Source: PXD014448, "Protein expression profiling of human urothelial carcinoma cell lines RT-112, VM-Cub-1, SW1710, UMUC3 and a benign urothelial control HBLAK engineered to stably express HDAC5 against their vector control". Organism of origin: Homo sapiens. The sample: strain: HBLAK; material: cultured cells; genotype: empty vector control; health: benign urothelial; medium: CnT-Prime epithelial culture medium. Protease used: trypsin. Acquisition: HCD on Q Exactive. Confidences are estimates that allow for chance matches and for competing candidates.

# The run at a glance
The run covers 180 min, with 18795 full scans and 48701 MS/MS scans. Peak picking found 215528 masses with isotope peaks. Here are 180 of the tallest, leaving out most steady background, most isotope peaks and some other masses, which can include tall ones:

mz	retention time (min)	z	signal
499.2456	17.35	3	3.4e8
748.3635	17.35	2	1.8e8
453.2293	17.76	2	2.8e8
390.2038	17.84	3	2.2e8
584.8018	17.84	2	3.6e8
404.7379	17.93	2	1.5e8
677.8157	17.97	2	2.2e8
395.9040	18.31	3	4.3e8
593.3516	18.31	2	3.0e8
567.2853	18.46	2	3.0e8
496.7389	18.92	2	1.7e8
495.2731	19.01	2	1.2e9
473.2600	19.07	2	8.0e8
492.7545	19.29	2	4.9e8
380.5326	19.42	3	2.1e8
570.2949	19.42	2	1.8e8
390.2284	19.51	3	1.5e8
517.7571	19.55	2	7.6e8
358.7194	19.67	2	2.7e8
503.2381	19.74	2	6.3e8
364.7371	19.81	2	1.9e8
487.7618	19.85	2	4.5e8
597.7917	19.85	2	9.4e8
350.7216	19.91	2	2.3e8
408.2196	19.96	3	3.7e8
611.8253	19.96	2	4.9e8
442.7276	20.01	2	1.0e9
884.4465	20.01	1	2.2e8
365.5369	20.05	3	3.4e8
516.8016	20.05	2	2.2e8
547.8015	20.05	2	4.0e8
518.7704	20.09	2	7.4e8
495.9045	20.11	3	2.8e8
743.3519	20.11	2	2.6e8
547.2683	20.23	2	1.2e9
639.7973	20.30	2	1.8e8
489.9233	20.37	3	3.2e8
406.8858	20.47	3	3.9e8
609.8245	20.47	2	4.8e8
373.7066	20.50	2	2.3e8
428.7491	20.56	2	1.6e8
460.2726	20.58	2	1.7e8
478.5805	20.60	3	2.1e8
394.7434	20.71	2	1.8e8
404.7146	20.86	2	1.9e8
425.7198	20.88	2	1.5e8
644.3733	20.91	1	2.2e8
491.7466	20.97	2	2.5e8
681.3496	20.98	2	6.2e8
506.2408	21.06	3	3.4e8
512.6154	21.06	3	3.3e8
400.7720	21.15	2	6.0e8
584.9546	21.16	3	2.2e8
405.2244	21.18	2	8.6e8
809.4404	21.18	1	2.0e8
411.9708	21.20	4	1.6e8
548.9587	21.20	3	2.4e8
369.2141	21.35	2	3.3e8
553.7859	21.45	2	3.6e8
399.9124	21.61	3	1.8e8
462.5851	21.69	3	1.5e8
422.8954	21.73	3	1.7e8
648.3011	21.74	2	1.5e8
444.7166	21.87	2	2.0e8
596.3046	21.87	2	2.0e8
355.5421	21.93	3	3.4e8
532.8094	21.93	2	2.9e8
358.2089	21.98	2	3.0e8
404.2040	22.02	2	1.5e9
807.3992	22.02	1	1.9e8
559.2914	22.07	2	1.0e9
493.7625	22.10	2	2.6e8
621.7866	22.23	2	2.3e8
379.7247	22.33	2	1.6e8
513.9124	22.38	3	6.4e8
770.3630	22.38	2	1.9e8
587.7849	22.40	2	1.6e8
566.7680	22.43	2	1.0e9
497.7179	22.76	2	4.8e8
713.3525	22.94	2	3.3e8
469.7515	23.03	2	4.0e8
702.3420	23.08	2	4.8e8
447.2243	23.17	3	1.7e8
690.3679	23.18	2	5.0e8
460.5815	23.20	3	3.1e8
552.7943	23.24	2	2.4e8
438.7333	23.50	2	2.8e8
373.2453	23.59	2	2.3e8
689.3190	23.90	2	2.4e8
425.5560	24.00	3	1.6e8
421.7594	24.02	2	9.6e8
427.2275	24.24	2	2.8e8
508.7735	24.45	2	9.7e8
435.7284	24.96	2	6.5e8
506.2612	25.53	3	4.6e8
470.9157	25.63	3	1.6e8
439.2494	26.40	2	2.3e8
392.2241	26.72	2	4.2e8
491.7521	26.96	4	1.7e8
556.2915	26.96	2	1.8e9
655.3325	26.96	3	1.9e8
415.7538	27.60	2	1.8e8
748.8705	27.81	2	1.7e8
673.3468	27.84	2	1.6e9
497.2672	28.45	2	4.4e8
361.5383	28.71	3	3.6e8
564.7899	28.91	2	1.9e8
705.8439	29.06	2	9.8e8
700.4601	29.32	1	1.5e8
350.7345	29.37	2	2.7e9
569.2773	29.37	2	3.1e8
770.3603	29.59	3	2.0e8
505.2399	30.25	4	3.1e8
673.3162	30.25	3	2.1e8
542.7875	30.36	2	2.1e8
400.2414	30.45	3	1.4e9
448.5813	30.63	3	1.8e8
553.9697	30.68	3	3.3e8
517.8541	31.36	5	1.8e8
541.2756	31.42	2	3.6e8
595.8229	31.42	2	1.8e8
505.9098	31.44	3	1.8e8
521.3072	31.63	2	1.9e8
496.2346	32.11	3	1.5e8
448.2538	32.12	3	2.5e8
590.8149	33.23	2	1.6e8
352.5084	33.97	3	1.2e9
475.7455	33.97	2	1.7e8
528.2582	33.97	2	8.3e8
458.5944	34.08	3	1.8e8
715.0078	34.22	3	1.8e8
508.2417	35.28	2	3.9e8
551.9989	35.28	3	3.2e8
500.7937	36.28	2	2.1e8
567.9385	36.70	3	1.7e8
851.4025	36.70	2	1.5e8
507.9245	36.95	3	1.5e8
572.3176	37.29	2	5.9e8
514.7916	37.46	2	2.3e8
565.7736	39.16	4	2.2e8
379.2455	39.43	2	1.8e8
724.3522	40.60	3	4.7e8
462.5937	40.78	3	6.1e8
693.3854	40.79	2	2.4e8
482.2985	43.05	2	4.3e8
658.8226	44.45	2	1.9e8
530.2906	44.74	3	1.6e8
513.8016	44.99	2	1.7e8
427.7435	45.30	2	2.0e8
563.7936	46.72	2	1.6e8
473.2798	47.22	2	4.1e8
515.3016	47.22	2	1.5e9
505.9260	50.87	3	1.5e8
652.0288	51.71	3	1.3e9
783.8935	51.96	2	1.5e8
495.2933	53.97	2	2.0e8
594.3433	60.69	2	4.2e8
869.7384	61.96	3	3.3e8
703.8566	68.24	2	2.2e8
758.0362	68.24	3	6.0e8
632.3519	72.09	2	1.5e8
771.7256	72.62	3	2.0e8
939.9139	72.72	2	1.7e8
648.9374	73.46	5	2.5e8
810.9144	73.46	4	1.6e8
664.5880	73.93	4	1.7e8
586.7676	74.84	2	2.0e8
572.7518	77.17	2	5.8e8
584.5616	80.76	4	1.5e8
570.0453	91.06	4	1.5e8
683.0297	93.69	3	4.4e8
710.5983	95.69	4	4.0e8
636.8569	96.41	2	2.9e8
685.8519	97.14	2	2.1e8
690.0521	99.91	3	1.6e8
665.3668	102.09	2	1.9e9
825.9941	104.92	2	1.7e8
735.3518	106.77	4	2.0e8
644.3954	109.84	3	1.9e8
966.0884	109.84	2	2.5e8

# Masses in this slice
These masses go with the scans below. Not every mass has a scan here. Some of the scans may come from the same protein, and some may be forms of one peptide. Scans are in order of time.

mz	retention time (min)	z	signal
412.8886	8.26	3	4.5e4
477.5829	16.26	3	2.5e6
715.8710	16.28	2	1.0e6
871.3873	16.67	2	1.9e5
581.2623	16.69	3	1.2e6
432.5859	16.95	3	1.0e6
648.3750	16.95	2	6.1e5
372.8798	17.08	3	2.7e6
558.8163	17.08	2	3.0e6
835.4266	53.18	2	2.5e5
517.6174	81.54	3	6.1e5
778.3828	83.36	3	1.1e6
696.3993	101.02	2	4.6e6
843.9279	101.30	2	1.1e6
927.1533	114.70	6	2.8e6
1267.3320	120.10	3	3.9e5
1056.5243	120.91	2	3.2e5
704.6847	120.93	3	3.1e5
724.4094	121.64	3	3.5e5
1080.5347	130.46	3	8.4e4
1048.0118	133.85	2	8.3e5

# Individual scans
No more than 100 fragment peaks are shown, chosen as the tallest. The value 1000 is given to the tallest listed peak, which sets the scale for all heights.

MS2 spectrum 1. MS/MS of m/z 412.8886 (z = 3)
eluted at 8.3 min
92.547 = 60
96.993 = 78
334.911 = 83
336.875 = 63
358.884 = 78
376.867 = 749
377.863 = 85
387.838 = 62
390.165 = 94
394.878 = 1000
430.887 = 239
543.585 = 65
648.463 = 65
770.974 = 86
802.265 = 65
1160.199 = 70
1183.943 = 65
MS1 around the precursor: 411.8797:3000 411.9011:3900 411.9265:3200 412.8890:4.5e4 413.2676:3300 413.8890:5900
Likeliest peptide: unidentified

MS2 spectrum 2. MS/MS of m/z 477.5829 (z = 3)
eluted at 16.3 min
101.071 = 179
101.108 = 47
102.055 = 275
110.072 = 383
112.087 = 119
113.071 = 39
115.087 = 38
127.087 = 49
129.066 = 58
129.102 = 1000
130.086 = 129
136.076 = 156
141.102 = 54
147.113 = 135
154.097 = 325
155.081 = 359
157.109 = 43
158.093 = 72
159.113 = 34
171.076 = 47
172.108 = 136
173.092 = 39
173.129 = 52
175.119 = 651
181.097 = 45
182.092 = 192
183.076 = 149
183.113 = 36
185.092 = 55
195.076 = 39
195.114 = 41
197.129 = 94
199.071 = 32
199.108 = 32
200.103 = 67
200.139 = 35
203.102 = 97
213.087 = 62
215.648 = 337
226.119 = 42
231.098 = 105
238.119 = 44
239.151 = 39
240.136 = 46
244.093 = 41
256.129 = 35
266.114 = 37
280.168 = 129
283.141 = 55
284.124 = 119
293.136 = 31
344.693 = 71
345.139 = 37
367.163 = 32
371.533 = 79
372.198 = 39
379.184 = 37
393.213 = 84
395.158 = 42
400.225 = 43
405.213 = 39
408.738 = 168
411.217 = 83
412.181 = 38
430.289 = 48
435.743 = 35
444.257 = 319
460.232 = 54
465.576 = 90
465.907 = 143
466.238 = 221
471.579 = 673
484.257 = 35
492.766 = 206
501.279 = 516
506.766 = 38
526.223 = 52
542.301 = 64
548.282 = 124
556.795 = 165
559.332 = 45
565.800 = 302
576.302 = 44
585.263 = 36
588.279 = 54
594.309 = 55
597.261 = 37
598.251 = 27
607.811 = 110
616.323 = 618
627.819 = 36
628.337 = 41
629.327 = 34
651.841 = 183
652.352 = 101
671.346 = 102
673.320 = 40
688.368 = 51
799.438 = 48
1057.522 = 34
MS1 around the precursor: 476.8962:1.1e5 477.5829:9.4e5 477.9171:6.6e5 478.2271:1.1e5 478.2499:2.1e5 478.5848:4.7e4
Likeliest peptide: QATENAKEEVRR (prob. 0.99)
Fragment ions:
- p-H2O+++, 471.579
- y1+, 175.119
- y10++, 616.323
- y8++, 501.279
- int. AT-H2O, 155.081
- y3++, 215.648
- y7++, 444.257
- y9++, 565.800
- imm. E, 102.055
- y8-NH3++, 492.766
- b2-H2O+, 182.092
- y11++, 651.841
- a1+, 101.071
- y6++, 408.738
- y9-H2O++, 556.795
- b2-NH3+, 183.076
- a2+, 172.108
- y4++, 280.168
- b3-NH3+, 284.124
- imm. R-NH3, 112.087
- y10-NH3++, 607.811
- int. TE, 231.098
- y5-NH3+, 671.346
- int. TE-CO, 203.102
- y10+++, 411.217
- y1-NH3+, 158.093
- y5++, 344.693
- b2+, 200.103
- y4-NH3+, 542.301
- int. TE-H2O, 213.087
- b3-H2O+, 283.141
- b5-H2O+, 526.223
- y5+, 688.368
- y3+, 430.289
- y6-NH3+, 799.438
- imm. K, 101.108
- y4+, 559.332
- y1-H2O+, 157.109
- y6-NH3++, 400.225
- int. EN, 244.093
- int. AT, 173.092
- b4-H2O+, 412.181
- int. TEN, 345.139
- b6-H2O+, 597.261
- y7-NH3++, 435.743
- int. AK, 200.139
- b6-NH3+, 598.251

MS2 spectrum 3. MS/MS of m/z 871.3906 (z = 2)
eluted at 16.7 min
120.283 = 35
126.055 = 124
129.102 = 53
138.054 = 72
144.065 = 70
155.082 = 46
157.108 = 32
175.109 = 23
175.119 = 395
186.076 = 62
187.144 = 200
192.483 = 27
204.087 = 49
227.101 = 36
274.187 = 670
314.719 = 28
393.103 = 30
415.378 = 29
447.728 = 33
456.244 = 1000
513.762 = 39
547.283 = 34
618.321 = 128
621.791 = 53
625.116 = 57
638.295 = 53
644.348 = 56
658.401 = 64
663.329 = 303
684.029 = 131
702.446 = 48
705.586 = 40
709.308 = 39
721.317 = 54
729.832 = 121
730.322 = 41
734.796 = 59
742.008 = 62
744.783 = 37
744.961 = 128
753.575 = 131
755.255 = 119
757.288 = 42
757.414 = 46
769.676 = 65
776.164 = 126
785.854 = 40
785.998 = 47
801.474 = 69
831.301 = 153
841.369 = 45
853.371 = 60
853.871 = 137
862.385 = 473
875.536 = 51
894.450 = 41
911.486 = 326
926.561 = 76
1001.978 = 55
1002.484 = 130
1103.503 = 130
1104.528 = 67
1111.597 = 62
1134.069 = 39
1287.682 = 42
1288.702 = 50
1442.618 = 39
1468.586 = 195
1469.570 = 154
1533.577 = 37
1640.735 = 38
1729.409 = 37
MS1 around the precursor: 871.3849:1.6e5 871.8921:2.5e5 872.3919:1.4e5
Likeliest peptide: GPESESEDHRASGEVR (prob. 0.99)
Fragment ions:
- y8++, 456.244
- y2+, 274.187
- p-H2O++, 862.385
- y1+, 175.119
- y8+, 911.486
- b14+, 1468.586
- b8+, 831.301
- y6+, 618.321
- y13++, 729.832
- b14++, 734.796
- y13-NH3++, 721.317
- y11++, 621.791
- b2+, 155.082
- y8-NH3+, 894.450
- y9++, 513.762
- int. PE, 227.101
- y5+, 547.283
- y8-NH3++, 447.728
- y1-H2O+, 157.108

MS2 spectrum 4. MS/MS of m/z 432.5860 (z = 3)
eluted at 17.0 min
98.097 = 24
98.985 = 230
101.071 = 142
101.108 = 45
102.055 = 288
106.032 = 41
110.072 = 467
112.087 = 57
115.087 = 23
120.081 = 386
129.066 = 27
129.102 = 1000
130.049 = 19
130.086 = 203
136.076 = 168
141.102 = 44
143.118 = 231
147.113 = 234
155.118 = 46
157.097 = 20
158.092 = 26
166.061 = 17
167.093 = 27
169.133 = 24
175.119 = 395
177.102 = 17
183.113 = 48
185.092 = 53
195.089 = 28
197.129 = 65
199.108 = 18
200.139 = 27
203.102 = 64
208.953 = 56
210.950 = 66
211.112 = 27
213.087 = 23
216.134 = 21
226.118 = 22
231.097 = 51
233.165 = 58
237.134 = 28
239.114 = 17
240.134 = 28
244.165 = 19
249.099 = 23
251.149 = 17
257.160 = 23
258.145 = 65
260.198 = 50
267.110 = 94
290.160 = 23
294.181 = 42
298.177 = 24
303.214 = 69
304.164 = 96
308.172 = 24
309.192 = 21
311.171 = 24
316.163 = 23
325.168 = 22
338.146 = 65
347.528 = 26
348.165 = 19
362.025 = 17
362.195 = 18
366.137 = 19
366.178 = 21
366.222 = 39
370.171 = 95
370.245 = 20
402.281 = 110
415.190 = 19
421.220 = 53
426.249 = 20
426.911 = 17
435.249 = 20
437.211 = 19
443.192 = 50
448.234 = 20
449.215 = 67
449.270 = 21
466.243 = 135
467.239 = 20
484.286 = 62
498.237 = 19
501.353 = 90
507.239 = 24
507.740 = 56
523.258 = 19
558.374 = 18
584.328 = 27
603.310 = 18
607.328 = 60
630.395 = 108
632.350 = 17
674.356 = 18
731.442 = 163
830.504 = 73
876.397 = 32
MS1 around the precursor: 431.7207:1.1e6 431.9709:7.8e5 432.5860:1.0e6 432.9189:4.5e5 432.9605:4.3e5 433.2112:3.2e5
Likeliest peptide: KAEHVTEVVKR (prob. 0.99)
Fragment ions:
- imm. H, 110.072
- y1+, 175.119
- imm. E, 102.055
- y6+, 731.442
- b4+, 466.243
- y3+, 402.281
- y5+, 630.395
- y4+, 501.353
- y7+, 830.504
- y2+, 303.214
- b4-NH3+, 449.215
- int. AEH, 338.146
- y8++, 484.286
- imm. R-NH3, 112.087
- b2-NH3+, 183.113
- a1+, 101.108
- y6++, 366.222
- y10++, 584.328
- b2+, 200.139
- y1-NH3+, 158.092
- b3-H2O+, 311.171
- b6-NH3++, 325.168
- int. EHV, 366.178
- b4-H2O+, 448.234
- int. EHV-H2O, 348.165
- p-NH3+++, 426.911

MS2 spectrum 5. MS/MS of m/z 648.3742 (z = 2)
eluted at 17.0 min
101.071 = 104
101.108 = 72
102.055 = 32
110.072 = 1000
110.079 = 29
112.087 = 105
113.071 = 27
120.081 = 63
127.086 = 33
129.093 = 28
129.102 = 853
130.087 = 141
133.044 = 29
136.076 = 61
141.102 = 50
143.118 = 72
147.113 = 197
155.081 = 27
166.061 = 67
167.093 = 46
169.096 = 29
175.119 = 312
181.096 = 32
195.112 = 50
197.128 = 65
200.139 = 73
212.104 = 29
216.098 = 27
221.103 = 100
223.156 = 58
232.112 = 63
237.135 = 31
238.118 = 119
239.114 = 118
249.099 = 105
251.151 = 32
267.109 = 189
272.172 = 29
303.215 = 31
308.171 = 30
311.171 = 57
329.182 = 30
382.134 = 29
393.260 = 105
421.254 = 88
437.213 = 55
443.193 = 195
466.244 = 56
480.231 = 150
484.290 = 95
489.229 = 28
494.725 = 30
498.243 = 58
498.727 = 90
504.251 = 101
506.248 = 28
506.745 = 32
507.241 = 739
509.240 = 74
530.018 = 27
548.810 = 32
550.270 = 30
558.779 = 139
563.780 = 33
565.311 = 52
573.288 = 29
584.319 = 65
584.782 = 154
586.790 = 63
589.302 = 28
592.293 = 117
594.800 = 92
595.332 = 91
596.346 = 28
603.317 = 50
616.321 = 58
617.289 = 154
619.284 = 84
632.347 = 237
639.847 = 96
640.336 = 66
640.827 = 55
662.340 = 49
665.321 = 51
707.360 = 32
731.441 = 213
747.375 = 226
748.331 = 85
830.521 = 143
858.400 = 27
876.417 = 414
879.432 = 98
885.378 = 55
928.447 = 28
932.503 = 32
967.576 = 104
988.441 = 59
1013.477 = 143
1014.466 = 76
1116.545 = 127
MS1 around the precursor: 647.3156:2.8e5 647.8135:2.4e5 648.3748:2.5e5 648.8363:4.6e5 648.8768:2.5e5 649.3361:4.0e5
Same neutral mass as scan 4, in a different charge state and at about the same time. Recurring here: that scan's b2+, b4+, y1+, y2+, y6+, y7+, y8++ and y10++.
Likeliest peptide: KAEHVTEVVKR (prob. 0.99)
Fragment ions:
- imm. H, 110.072
- y1+, 175.119
- y6+, 731.441
- y7+, 830.521
- imm. R-NH3, 112.087
- y8+, 967.576
- y8++, 484.290
- b2+, 200.139
- a1+, 101.108
- y10++, 584.319
- b3-H2O+, 311.171
- b4+, 466.244
- int. AEHV, 437.213
- b5+, 565.311
- imm. E, 102.055
- y9++, 548.810
- y2+, 303.215
- b3+, 329.182

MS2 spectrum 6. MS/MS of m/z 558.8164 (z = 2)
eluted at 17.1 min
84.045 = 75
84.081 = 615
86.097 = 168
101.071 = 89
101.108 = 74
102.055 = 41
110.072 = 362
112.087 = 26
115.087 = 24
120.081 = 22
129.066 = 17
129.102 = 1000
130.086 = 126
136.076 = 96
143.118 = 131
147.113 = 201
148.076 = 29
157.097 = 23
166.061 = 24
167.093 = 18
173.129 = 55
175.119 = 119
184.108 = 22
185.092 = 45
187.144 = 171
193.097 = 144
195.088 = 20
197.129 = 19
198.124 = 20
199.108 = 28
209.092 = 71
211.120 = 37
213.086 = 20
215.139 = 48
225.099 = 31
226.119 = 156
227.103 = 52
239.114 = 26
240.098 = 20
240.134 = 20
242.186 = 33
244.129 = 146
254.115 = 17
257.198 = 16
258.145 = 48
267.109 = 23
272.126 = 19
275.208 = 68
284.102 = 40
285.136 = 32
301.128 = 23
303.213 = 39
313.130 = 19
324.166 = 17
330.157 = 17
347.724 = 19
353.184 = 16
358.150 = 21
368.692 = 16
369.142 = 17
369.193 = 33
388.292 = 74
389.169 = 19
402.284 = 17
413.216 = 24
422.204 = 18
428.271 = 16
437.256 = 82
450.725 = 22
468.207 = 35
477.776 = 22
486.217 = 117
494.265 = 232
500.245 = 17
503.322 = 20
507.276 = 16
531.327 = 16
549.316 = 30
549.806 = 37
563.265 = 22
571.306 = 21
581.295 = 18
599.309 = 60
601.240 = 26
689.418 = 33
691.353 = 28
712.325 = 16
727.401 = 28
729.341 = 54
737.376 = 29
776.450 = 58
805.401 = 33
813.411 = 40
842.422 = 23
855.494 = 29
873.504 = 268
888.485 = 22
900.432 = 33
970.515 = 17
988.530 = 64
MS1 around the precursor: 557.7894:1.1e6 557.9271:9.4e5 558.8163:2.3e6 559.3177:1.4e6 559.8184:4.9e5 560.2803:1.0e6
Likeliest peptide: KDPSSVDIKK (prob. 0.99)
Fragment ions:
- y1-H2O+, 129.102
- imm. K-NH3, 84.081
- y8+, 873.504
- y1+, 147.113
- imm. L/I, 86.097
- b2-H2O+, 226.119
- b2+, 244.129
- y1-NH3+, 130.086
- int. PSSVD, 486.217
- y8++, 437.256
- a1+, 101.108
- y3+, 388.292
- y2+, 275.208
- y9+, 988.530
- y7+, 776.450
- b7+, 729.341
- b2-NH3+, 227.103
- p-H2O++, 549.806
- y6+, 689.418
- y8-H2O+, 855.494
- b8+, 842.422
- y4+, 503.322
- int. SSVD, 389.169
- int. PSS, 272.126
- int. PSS-H2O, 254.115
- b9+, 970.515
- y2-H2O+, 257.198

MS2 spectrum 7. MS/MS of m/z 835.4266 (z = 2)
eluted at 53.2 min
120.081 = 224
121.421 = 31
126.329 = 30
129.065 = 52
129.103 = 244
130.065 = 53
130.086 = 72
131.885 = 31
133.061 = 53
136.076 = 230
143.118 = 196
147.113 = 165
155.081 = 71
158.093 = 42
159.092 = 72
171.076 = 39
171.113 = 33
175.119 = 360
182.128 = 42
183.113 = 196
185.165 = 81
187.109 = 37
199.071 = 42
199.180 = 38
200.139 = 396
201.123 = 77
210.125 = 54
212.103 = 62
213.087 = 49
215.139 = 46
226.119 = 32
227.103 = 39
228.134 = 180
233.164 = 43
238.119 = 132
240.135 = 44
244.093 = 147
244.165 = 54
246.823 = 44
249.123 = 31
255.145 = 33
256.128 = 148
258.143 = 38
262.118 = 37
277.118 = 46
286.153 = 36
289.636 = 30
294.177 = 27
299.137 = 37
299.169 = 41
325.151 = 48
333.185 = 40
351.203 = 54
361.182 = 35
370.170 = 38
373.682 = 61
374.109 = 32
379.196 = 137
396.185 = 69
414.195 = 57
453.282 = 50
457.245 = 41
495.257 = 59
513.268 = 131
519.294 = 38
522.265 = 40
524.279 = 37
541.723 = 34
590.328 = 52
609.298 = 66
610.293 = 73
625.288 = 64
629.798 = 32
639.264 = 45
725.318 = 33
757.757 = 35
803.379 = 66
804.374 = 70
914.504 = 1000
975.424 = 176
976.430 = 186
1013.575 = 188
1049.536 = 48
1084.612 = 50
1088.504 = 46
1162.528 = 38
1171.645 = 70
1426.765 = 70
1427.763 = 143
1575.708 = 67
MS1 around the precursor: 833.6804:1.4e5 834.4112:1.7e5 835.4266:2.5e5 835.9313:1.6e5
Likeliest peptide: DQPGTSAVPNLASVGTR (prob. 0.99)
Fragment ions:
- y9+, 914.504
- y1+, 175.119
- y10+, 1013.575
- int. PGT, 256.128
- b2+, 244.093
- int. PGT-H2O, 238.119
- int. PGTSAV, 513.268
- y12+, 1171.645
- y15+, 1426.765
- y6+, 590.328
- y11+, 1084.612
- int. SAV-H2O, 240.135
- y1-NH3+, 158.093
- int. NLA, 299.169
- y3+, 333.185
- int. SAV, 258.143
- y5+, 519.294

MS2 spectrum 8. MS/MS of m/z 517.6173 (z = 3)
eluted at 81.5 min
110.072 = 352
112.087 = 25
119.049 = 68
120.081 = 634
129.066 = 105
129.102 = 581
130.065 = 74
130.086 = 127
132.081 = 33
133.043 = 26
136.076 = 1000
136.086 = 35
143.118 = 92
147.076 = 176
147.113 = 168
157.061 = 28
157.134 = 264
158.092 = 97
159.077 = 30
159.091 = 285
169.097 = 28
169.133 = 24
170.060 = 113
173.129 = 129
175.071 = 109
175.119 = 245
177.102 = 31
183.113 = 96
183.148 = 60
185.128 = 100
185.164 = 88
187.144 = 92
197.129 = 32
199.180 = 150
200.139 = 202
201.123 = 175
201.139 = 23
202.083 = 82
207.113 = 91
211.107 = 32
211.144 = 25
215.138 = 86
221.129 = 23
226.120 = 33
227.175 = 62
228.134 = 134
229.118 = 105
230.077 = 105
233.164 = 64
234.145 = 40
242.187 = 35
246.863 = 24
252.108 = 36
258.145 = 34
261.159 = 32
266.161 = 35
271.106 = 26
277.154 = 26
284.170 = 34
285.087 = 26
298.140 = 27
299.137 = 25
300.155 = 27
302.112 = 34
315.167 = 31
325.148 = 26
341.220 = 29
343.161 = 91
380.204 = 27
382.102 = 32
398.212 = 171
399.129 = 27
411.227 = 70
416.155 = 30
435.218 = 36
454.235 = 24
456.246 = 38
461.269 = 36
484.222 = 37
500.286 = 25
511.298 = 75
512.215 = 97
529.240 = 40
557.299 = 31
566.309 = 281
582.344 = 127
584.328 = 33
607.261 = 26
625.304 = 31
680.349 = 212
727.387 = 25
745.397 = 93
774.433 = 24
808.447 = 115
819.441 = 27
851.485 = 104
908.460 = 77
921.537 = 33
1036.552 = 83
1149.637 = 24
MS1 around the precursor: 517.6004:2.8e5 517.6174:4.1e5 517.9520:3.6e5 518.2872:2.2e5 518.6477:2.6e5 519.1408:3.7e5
Likeliest peptide: SSNLLDLKNPFFR (prob. 0.99)
Fragment ions:
- imm. F, 120.081
- y4+, 566.309
- y1+, 175.119
- y5+, 680.349
- a2+, 147.076
- y6+, 808.447
- b2+, 175.071
- y1-NH3+, 158.092
- y8+, 1036.552
- int. NLLD, 456.246
- y7++, 461.269
- y7+, 921.537
- int. SNL, 315.167
- int. NLL, 341.220
- b2-H2O+, 157.061
- b3-H2O+, 271.106
- imm. R-NH3, 112.087
- y9+, 1149.637

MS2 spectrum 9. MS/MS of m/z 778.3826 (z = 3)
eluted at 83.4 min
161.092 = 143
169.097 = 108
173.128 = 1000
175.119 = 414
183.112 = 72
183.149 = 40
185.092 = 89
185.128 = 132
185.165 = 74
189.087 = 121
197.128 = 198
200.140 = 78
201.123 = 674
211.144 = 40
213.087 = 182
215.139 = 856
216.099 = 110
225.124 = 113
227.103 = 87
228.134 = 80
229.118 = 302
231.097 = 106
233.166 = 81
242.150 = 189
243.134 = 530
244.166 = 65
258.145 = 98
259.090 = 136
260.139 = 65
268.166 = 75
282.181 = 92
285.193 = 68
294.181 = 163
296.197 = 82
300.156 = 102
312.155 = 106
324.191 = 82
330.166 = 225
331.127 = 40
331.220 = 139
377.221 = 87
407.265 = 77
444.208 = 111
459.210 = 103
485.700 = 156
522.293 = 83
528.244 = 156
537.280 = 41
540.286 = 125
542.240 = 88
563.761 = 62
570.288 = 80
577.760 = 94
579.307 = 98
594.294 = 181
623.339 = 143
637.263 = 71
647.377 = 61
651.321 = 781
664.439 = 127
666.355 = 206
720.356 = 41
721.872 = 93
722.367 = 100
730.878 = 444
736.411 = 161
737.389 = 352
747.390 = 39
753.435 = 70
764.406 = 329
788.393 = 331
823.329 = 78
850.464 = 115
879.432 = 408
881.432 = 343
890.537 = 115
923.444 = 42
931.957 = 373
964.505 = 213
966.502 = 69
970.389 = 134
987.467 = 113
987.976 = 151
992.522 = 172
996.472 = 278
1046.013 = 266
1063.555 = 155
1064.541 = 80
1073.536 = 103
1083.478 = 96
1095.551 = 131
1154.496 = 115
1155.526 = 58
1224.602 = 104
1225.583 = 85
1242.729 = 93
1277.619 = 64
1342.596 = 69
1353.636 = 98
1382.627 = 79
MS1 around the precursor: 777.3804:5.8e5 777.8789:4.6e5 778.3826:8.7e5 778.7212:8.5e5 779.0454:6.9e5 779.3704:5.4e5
Likeliest peptide: EIVETWDESSGSFLPVPERR (prob. 0.99)
Fragment ions:
- a2+, 215.139
- b2+, 243.134
- y13++, 730.878
- y1+, 175.119
- y16++, 931.957
- y15++, 881.432
- y14++, 788.393
- y17++, 996.472
- y18++, 1046.013
- int. VET, 330.166
- y12++, 666.355
- int. PVP, 294.181
- y6-NH3+, 736.411
- y17-H2O++ isotope, 987.976
- y2+, 331.220
- y4-NH3+, 540.286
- y17-H2O++, 987.467
- b2-H2O+, 225.124
- int. VET-H2O, 312.155
- y13-NH3++, 722.367
- y13-H2O++, 721.872
- y6++, 377.221
- b3-H2O+, 324.191
- int. LPVP, 407.265
- y6+, 753.435
- y16-NH3++, 923.444

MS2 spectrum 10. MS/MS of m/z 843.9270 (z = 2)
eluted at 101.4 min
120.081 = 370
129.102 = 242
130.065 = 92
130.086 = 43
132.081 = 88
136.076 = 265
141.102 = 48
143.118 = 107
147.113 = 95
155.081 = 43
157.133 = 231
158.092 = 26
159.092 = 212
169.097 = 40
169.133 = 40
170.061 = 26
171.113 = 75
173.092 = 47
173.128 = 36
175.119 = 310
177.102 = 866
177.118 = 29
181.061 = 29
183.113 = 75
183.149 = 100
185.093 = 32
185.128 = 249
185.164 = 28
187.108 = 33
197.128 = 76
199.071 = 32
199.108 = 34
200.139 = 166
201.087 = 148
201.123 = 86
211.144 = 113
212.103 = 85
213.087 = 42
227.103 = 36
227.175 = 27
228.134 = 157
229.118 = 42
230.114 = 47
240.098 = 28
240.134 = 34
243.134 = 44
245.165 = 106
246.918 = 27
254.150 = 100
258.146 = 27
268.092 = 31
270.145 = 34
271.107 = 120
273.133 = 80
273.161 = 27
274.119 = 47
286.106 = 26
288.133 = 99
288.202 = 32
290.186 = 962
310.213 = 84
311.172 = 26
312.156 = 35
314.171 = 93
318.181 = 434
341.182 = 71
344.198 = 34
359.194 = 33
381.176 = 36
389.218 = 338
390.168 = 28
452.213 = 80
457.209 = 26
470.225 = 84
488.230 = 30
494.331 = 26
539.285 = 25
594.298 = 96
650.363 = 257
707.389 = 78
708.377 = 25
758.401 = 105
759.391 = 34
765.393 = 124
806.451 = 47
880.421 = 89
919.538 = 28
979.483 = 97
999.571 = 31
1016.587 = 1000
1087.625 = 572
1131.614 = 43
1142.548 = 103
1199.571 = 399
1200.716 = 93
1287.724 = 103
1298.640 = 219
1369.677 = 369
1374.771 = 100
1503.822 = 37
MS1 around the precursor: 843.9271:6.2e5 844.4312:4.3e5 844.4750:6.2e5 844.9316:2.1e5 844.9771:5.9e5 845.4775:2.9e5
Likeliest peptide: (+57.02)-FIAVGYVDDTQFVR (prob. 0.60)
Fragment ions:
- a2+, 290.186
- a1+, 177.102
- b2+, 318.181
- y10+, 1199.571
- imm. F, 120.081
- y12+, 1369.677
- b3+, 389.218
- y1+, 175.119
- imm. Y, 136.076
- y5+, 650.363
- int. IA, 185.128
- int. IA-CO, 157.133
- y11+, 1298.640
- int. AVG, 228.134
- y6+, 765.393
- int. AV-CO, 143.118
- y9+, 1142.548
- y8+, 979.483
- y7+, 880.421
- int. TQ-H2O, 212.103
- int. AV, 171.113
- int. TQ, 230.114
- y1-NH3+, 158.092
- b6+, 708.377

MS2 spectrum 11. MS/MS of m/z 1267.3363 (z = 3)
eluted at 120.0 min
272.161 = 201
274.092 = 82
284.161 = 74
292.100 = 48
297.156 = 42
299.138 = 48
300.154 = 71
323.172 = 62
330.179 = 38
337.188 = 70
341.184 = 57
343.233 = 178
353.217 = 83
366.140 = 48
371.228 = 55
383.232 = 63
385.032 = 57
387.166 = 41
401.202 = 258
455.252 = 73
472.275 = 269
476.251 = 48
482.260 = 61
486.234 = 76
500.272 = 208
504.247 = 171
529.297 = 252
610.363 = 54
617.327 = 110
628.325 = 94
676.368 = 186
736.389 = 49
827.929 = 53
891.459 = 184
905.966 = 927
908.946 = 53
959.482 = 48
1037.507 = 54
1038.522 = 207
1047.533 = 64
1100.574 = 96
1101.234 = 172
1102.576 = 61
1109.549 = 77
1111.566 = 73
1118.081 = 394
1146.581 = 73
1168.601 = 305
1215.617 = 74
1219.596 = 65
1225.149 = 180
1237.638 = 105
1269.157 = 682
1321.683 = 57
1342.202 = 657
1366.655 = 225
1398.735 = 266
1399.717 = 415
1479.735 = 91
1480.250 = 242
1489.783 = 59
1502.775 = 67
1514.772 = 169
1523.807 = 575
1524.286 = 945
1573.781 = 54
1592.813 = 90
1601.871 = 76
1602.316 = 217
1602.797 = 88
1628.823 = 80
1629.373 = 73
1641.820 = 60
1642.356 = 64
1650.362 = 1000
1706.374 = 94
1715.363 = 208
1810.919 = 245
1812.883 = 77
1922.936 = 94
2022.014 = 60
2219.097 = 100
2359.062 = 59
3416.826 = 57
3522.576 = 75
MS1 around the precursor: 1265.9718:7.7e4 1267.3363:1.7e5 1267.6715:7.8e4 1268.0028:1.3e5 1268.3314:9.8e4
Likeliest peptide: VTGLEPGVSYIFSLTPVLDGVRGPEASVTQTPVC(+57.02)PR picked at isotope +1 (prob. 0.90)
Fragment ions:
- y31++, 1650.362
- y17++, 905.966
- y25++, 1342.202
- y28++, 1523.807
- y21++, 1118.081
- y22++, 1168.601
- a5+, 472.275
- y26++, 1398.735
- int. TGLE, 401.202
- y17+, 1810.919
- y27++, 1480.250
- b5+, 500.272
- int. TGL, 272.161
- y23++, 1225.149
- a4+, 343.233
- int. PGVSY, 504.247
- y28-H2O++, 1514.772
- int. PGVSYI, 617.327
- y32-NH3++, 1706.374
- y5+, 628.325
- y30-H2O++, 1592.813
- b4-H2O+, 353.217
- y11+, 1215.617
- int. GLE, 300.154
- b5-H2O+, 482.260
- y19-NH3+, 2022.014
- int. PGVS, 341.184
- b4+, 371.228
- y15++, 827.929

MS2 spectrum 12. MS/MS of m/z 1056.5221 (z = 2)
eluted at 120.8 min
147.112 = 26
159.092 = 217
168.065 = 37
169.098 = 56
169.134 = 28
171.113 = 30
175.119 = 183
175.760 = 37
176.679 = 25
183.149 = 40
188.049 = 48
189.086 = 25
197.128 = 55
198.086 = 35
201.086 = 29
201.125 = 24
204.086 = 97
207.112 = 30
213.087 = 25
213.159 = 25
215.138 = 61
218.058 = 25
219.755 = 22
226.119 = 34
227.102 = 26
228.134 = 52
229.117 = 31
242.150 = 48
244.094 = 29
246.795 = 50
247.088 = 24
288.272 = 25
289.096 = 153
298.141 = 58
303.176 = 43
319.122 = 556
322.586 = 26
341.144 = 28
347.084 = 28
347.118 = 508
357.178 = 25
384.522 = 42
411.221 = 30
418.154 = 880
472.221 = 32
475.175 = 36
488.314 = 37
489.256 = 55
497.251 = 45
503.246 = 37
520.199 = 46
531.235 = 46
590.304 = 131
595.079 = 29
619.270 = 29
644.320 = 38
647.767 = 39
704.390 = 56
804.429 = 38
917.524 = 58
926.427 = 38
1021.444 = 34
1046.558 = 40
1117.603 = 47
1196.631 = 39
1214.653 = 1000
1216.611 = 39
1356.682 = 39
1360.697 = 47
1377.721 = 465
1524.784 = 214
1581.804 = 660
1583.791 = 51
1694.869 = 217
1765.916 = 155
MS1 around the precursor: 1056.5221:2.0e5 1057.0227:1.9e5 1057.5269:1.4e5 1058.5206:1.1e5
Likeliest peptide: C(+57.02)WALGFYPAEITLTWQR (prob. 0.99)
Fragment ions:
- y10+, 1214.653
- b3+, 418.154
- y13+, 1581.804
- a2+, 319.122
- b2+, 347.118
- y11+, 1377.721
- imm. W, 159.092
- y14+, 1694.869
- y12+, 1524.784
- y1+, 175.119
- y15+, 1765.916
- y4+, 590.304
- int. IT, 215.138
- int. PAE, 298.141
- y7+, 917.524
- int. PA, 169.098
- y3+, 489.256
- int. IT-H2O, 197.128
- int. ALG, 242.150
- y11-NH3+, 1360.697
- y9+, 1117.603
- b4+, 531.235
- y2+, 303.176
- y8+, 1046.558
- y10-H2O+, 1196.631
- y6+, 804.429
- a4+, 503.246
- y3-NH3+, 472.221
- int. PAEI, 411.221
- int. LG, 171.113
- int. AE, 201.086

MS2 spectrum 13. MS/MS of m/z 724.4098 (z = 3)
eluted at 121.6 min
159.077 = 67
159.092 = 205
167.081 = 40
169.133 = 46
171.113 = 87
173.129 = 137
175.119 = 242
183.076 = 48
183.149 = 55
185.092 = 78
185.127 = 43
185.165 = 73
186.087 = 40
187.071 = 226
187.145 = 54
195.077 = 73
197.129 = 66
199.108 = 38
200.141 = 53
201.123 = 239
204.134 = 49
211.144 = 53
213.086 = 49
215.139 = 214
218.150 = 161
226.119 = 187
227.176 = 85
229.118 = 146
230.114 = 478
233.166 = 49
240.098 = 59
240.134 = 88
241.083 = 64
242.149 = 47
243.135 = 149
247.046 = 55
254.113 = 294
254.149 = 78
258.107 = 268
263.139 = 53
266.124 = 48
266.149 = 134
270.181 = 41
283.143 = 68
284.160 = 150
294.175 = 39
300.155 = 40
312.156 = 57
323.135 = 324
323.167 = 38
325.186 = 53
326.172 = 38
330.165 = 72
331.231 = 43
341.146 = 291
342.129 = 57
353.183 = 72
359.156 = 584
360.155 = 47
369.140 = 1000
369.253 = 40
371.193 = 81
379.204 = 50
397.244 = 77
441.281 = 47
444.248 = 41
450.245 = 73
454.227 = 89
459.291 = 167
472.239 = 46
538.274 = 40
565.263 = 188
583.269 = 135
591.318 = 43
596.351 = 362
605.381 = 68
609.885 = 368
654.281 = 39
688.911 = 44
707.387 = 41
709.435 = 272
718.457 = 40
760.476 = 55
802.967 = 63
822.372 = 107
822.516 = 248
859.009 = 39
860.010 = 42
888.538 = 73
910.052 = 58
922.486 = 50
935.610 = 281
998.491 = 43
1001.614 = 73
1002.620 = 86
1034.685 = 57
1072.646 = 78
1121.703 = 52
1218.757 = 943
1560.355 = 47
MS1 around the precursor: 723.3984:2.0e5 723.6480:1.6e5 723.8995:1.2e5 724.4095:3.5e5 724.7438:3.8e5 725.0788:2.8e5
Likeliest peptide: (-17.03)-QAADLTQELPSVLLLHQLAK (prob. 0.99)
Fragment ions:
- b4+, 369.140
- y11+, 1218.757
- int. TQE, 359.156
- int. TQ, 230.114
- y11++, 609.885
- y5+, 596.351
- b3+, 254.113
- a4+, 341.146
- y8+, 935.610
- y6+, 709.435
- int. QE, 258.107
- y7+, 822.516
- y2-NH3+, 201.123
- int. AD, 187.071
- int. LT, 215.139
- b6-H2O+, 565.263
- a3+, 226.119
- y4+, 459.291
- y2+, 218.150
- int. PSV, 284.160
- int. EL, 243.135
- int. DL, 229.118
- b6+, 583.269
- int. PSV-H2O, 266.149
- int. LL, 227.176
- int. QEL, 371.193
- int. PS, 185.092
- int. LPSV, 397.244
- int. HQLA, 450.245
- int. DLT, 330.165
- int. QEL-H2O, 353.183
- int. AD-CO, 159.077
- int. LT-H2O, 197.129
- int. QE-H2O, 240.098
- int. DLT-H2O, 312.156
- int. LP-CO, 183.149
- int. LT-CO, 187.145
- int. LP, 211.144
- y2-H2O+, 200.141
- y10+, 1121.703
- int. HQ, 266.124
- b2+, 183.076
- y4-H2O+, 441.281
- int. QL, 242.149
- int. LTQE, 472.239
- int. LA, 185.127
- y3+, 331.231
- int. ADL, 300.155
- int. PS-H2O, 167.081

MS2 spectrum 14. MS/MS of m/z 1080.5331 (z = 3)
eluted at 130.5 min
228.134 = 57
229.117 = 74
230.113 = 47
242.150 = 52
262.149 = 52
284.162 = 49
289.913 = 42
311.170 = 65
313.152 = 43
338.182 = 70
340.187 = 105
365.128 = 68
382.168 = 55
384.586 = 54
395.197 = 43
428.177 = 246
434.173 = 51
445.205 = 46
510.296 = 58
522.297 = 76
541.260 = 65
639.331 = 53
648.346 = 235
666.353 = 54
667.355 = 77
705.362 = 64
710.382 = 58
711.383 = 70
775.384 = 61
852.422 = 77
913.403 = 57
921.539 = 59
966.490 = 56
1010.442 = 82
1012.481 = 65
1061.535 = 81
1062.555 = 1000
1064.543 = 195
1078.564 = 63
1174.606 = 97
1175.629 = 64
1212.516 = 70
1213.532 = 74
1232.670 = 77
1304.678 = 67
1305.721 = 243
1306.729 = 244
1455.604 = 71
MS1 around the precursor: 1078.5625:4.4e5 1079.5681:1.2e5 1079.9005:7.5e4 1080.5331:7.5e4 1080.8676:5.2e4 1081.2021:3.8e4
Likeliest peptide: QTSGATTEADWVPLELC(+57.02)FGIPLFSSELNR picked at isotope +1 (prob. 0.90)
Fragment ions:
- y9+, 1062.555
- b5-NH3+, 428.177
- int. PLE, 340.187
- y7+, 852.422
- y11+, 1232.670
- int. C(+57.02)FG, 365.128
- y10+, 1175.629
- y6+, 705.362
- b2+, 230.113
- b5+, 445.205

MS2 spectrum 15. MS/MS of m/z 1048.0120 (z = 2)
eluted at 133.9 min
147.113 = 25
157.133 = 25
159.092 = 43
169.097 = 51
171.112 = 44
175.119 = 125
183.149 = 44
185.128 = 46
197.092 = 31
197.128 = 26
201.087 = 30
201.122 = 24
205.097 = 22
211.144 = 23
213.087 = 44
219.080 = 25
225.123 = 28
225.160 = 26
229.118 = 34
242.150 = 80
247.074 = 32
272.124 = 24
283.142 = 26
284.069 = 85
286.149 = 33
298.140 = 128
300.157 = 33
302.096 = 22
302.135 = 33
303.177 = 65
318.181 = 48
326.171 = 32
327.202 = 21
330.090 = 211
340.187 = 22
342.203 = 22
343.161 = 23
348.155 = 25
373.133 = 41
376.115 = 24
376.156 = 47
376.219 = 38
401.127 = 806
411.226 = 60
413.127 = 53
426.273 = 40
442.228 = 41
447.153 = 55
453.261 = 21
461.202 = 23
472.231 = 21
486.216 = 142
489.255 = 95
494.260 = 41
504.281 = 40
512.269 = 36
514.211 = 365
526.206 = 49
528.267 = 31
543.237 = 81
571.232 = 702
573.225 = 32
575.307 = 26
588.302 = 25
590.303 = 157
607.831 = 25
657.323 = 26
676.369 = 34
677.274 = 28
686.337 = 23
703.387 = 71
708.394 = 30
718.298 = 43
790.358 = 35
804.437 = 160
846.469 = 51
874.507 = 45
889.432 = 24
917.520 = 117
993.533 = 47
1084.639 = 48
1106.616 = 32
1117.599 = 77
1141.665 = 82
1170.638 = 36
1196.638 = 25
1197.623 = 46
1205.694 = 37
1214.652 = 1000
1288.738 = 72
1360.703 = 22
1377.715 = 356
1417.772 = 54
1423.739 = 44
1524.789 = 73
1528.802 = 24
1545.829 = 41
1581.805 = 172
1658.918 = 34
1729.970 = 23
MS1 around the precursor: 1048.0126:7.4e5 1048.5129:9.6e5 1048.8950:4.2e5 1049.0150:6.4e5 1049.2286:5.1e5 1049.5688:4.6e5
Against scan 12, this peptide measures about 17.02 Da lighter. The peaks in common include scan 12's y4+, y6+, y7+, y9+, y10+, y11+, y12+ and y13+. Shifted by that mass: scan 12's b2+ to 330.090, b3+ to 401.127, b4+ to 514.211.
Likeliest peptide: C(+39.99)WALGFYPAEITLTWQR (prob. 0.75)
Fragment ions:
- y10+, 1214.652
- b3+, 401.127
- b5+, 571.232
- b4+, 514.211
- y11+, 1377.715
- b2+, 330.090
- y13+, 1581.805
- y6+, 804.437
- y4+, 590.303
- a4+, 486.216
- int. PAE, 298.140
- y1+, 175.119
- y7+, 917.520
- y3+, 489.255
- a5+, 543.237
- int. ALG, 242.150
- y9+, 1117.599
- y12+, 1524.789
- y5+, 703.387
- y2+, 303.177
- int. PAEI, 411.226
- int. PA, 169.097
- int. LGF, 318.181
- int. AL, 185.128
- y10-NH3+, 1197.623
- int. LG, 171.112
- imm. W, 159.092
- b6+, 718.298
- a3+, 373.133
- int. PAEIT, 512.269
- y2-NH3+, 286.149
- int. AE, 201.087
- y10-H2O+, 1196.638
- y10++, 607.831
- int. AL-CO, 157.133
- int. YPAE, 461.202
- a2+, 302.096
- int. GF, 205.097
- y3-NH3+, 472.231

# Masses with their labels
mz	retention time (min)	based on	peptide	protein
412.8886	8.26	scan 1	not assigned	-
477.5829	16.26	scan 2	QATENAKEEVRR	EEF1G
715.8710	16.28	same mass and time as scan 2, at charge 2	QATENAKEEVRR	EEF1G
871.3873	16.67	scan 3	GPESESEDHRASGEVR	PRKDC
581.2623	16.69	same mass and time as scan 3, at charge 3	GPESESEDHRASGEVR	PRKDC
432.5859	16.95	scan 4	KAEHVTEVVKR	TP63
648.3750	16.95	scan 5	KAEHVTEVVKR	TP63
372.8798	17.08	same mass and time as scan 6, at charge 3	KDPSSVDIKK	PTPN1
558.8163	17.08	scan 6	KDPSSVDIKK	PTPN1
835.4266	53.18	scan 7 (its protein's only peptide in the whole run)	DQPGTSAVPNLASVGTR	RBM27 (rests on one peptide)
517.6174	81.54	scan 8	SSNLLDLKNPFFR	CARM1
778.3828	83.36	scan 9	EIVETWDESSGSFLPVPERR	COL7A1
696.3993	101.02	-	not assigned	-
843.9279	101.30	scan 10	(+57.02)-FIAVGYVDDTQFVR (uncertain)	HLA-A, if the peptide is right
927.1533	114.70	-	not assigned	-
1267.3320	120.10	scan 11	VTGLEPGVSYIFSLTPVLDGVRGPEASVTQTPVC(+57.02)PR picked at isotope +1	COL7A1
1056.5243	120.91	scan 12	C(+57.02)WALGFYPAEITLTWQR	HLA-A (or a close relative)
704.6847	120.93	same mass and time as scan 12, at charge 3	C(+57.02)WALGFYPAEITLTWQR	HLA-A (or a close relative)
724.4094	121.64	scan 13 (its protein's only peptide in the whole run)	(-17.03)-QAADLTQELPSVLLLHQLAK	B3GLCT (rests on one peptide)
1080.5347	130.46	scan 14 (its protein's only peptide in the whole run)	QTSGATTEADWVPLELC(+57.02)FGIPLFSSELNR picked at isotope +1	FAM91A1 (rests on one peptide)
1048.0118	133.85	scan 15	C(+39.99)WALGFYPAEITLTWQR (uncertain)	HLA-A (or a close relative), if the peptide is right

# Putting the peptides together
- Scans 9 and 11: 2 peptides of Collagen alpha-1(VII) chain (COL7A1, Q02388). These scans cover residues 1015-1050 and 1958-1977 of its 2944 residues.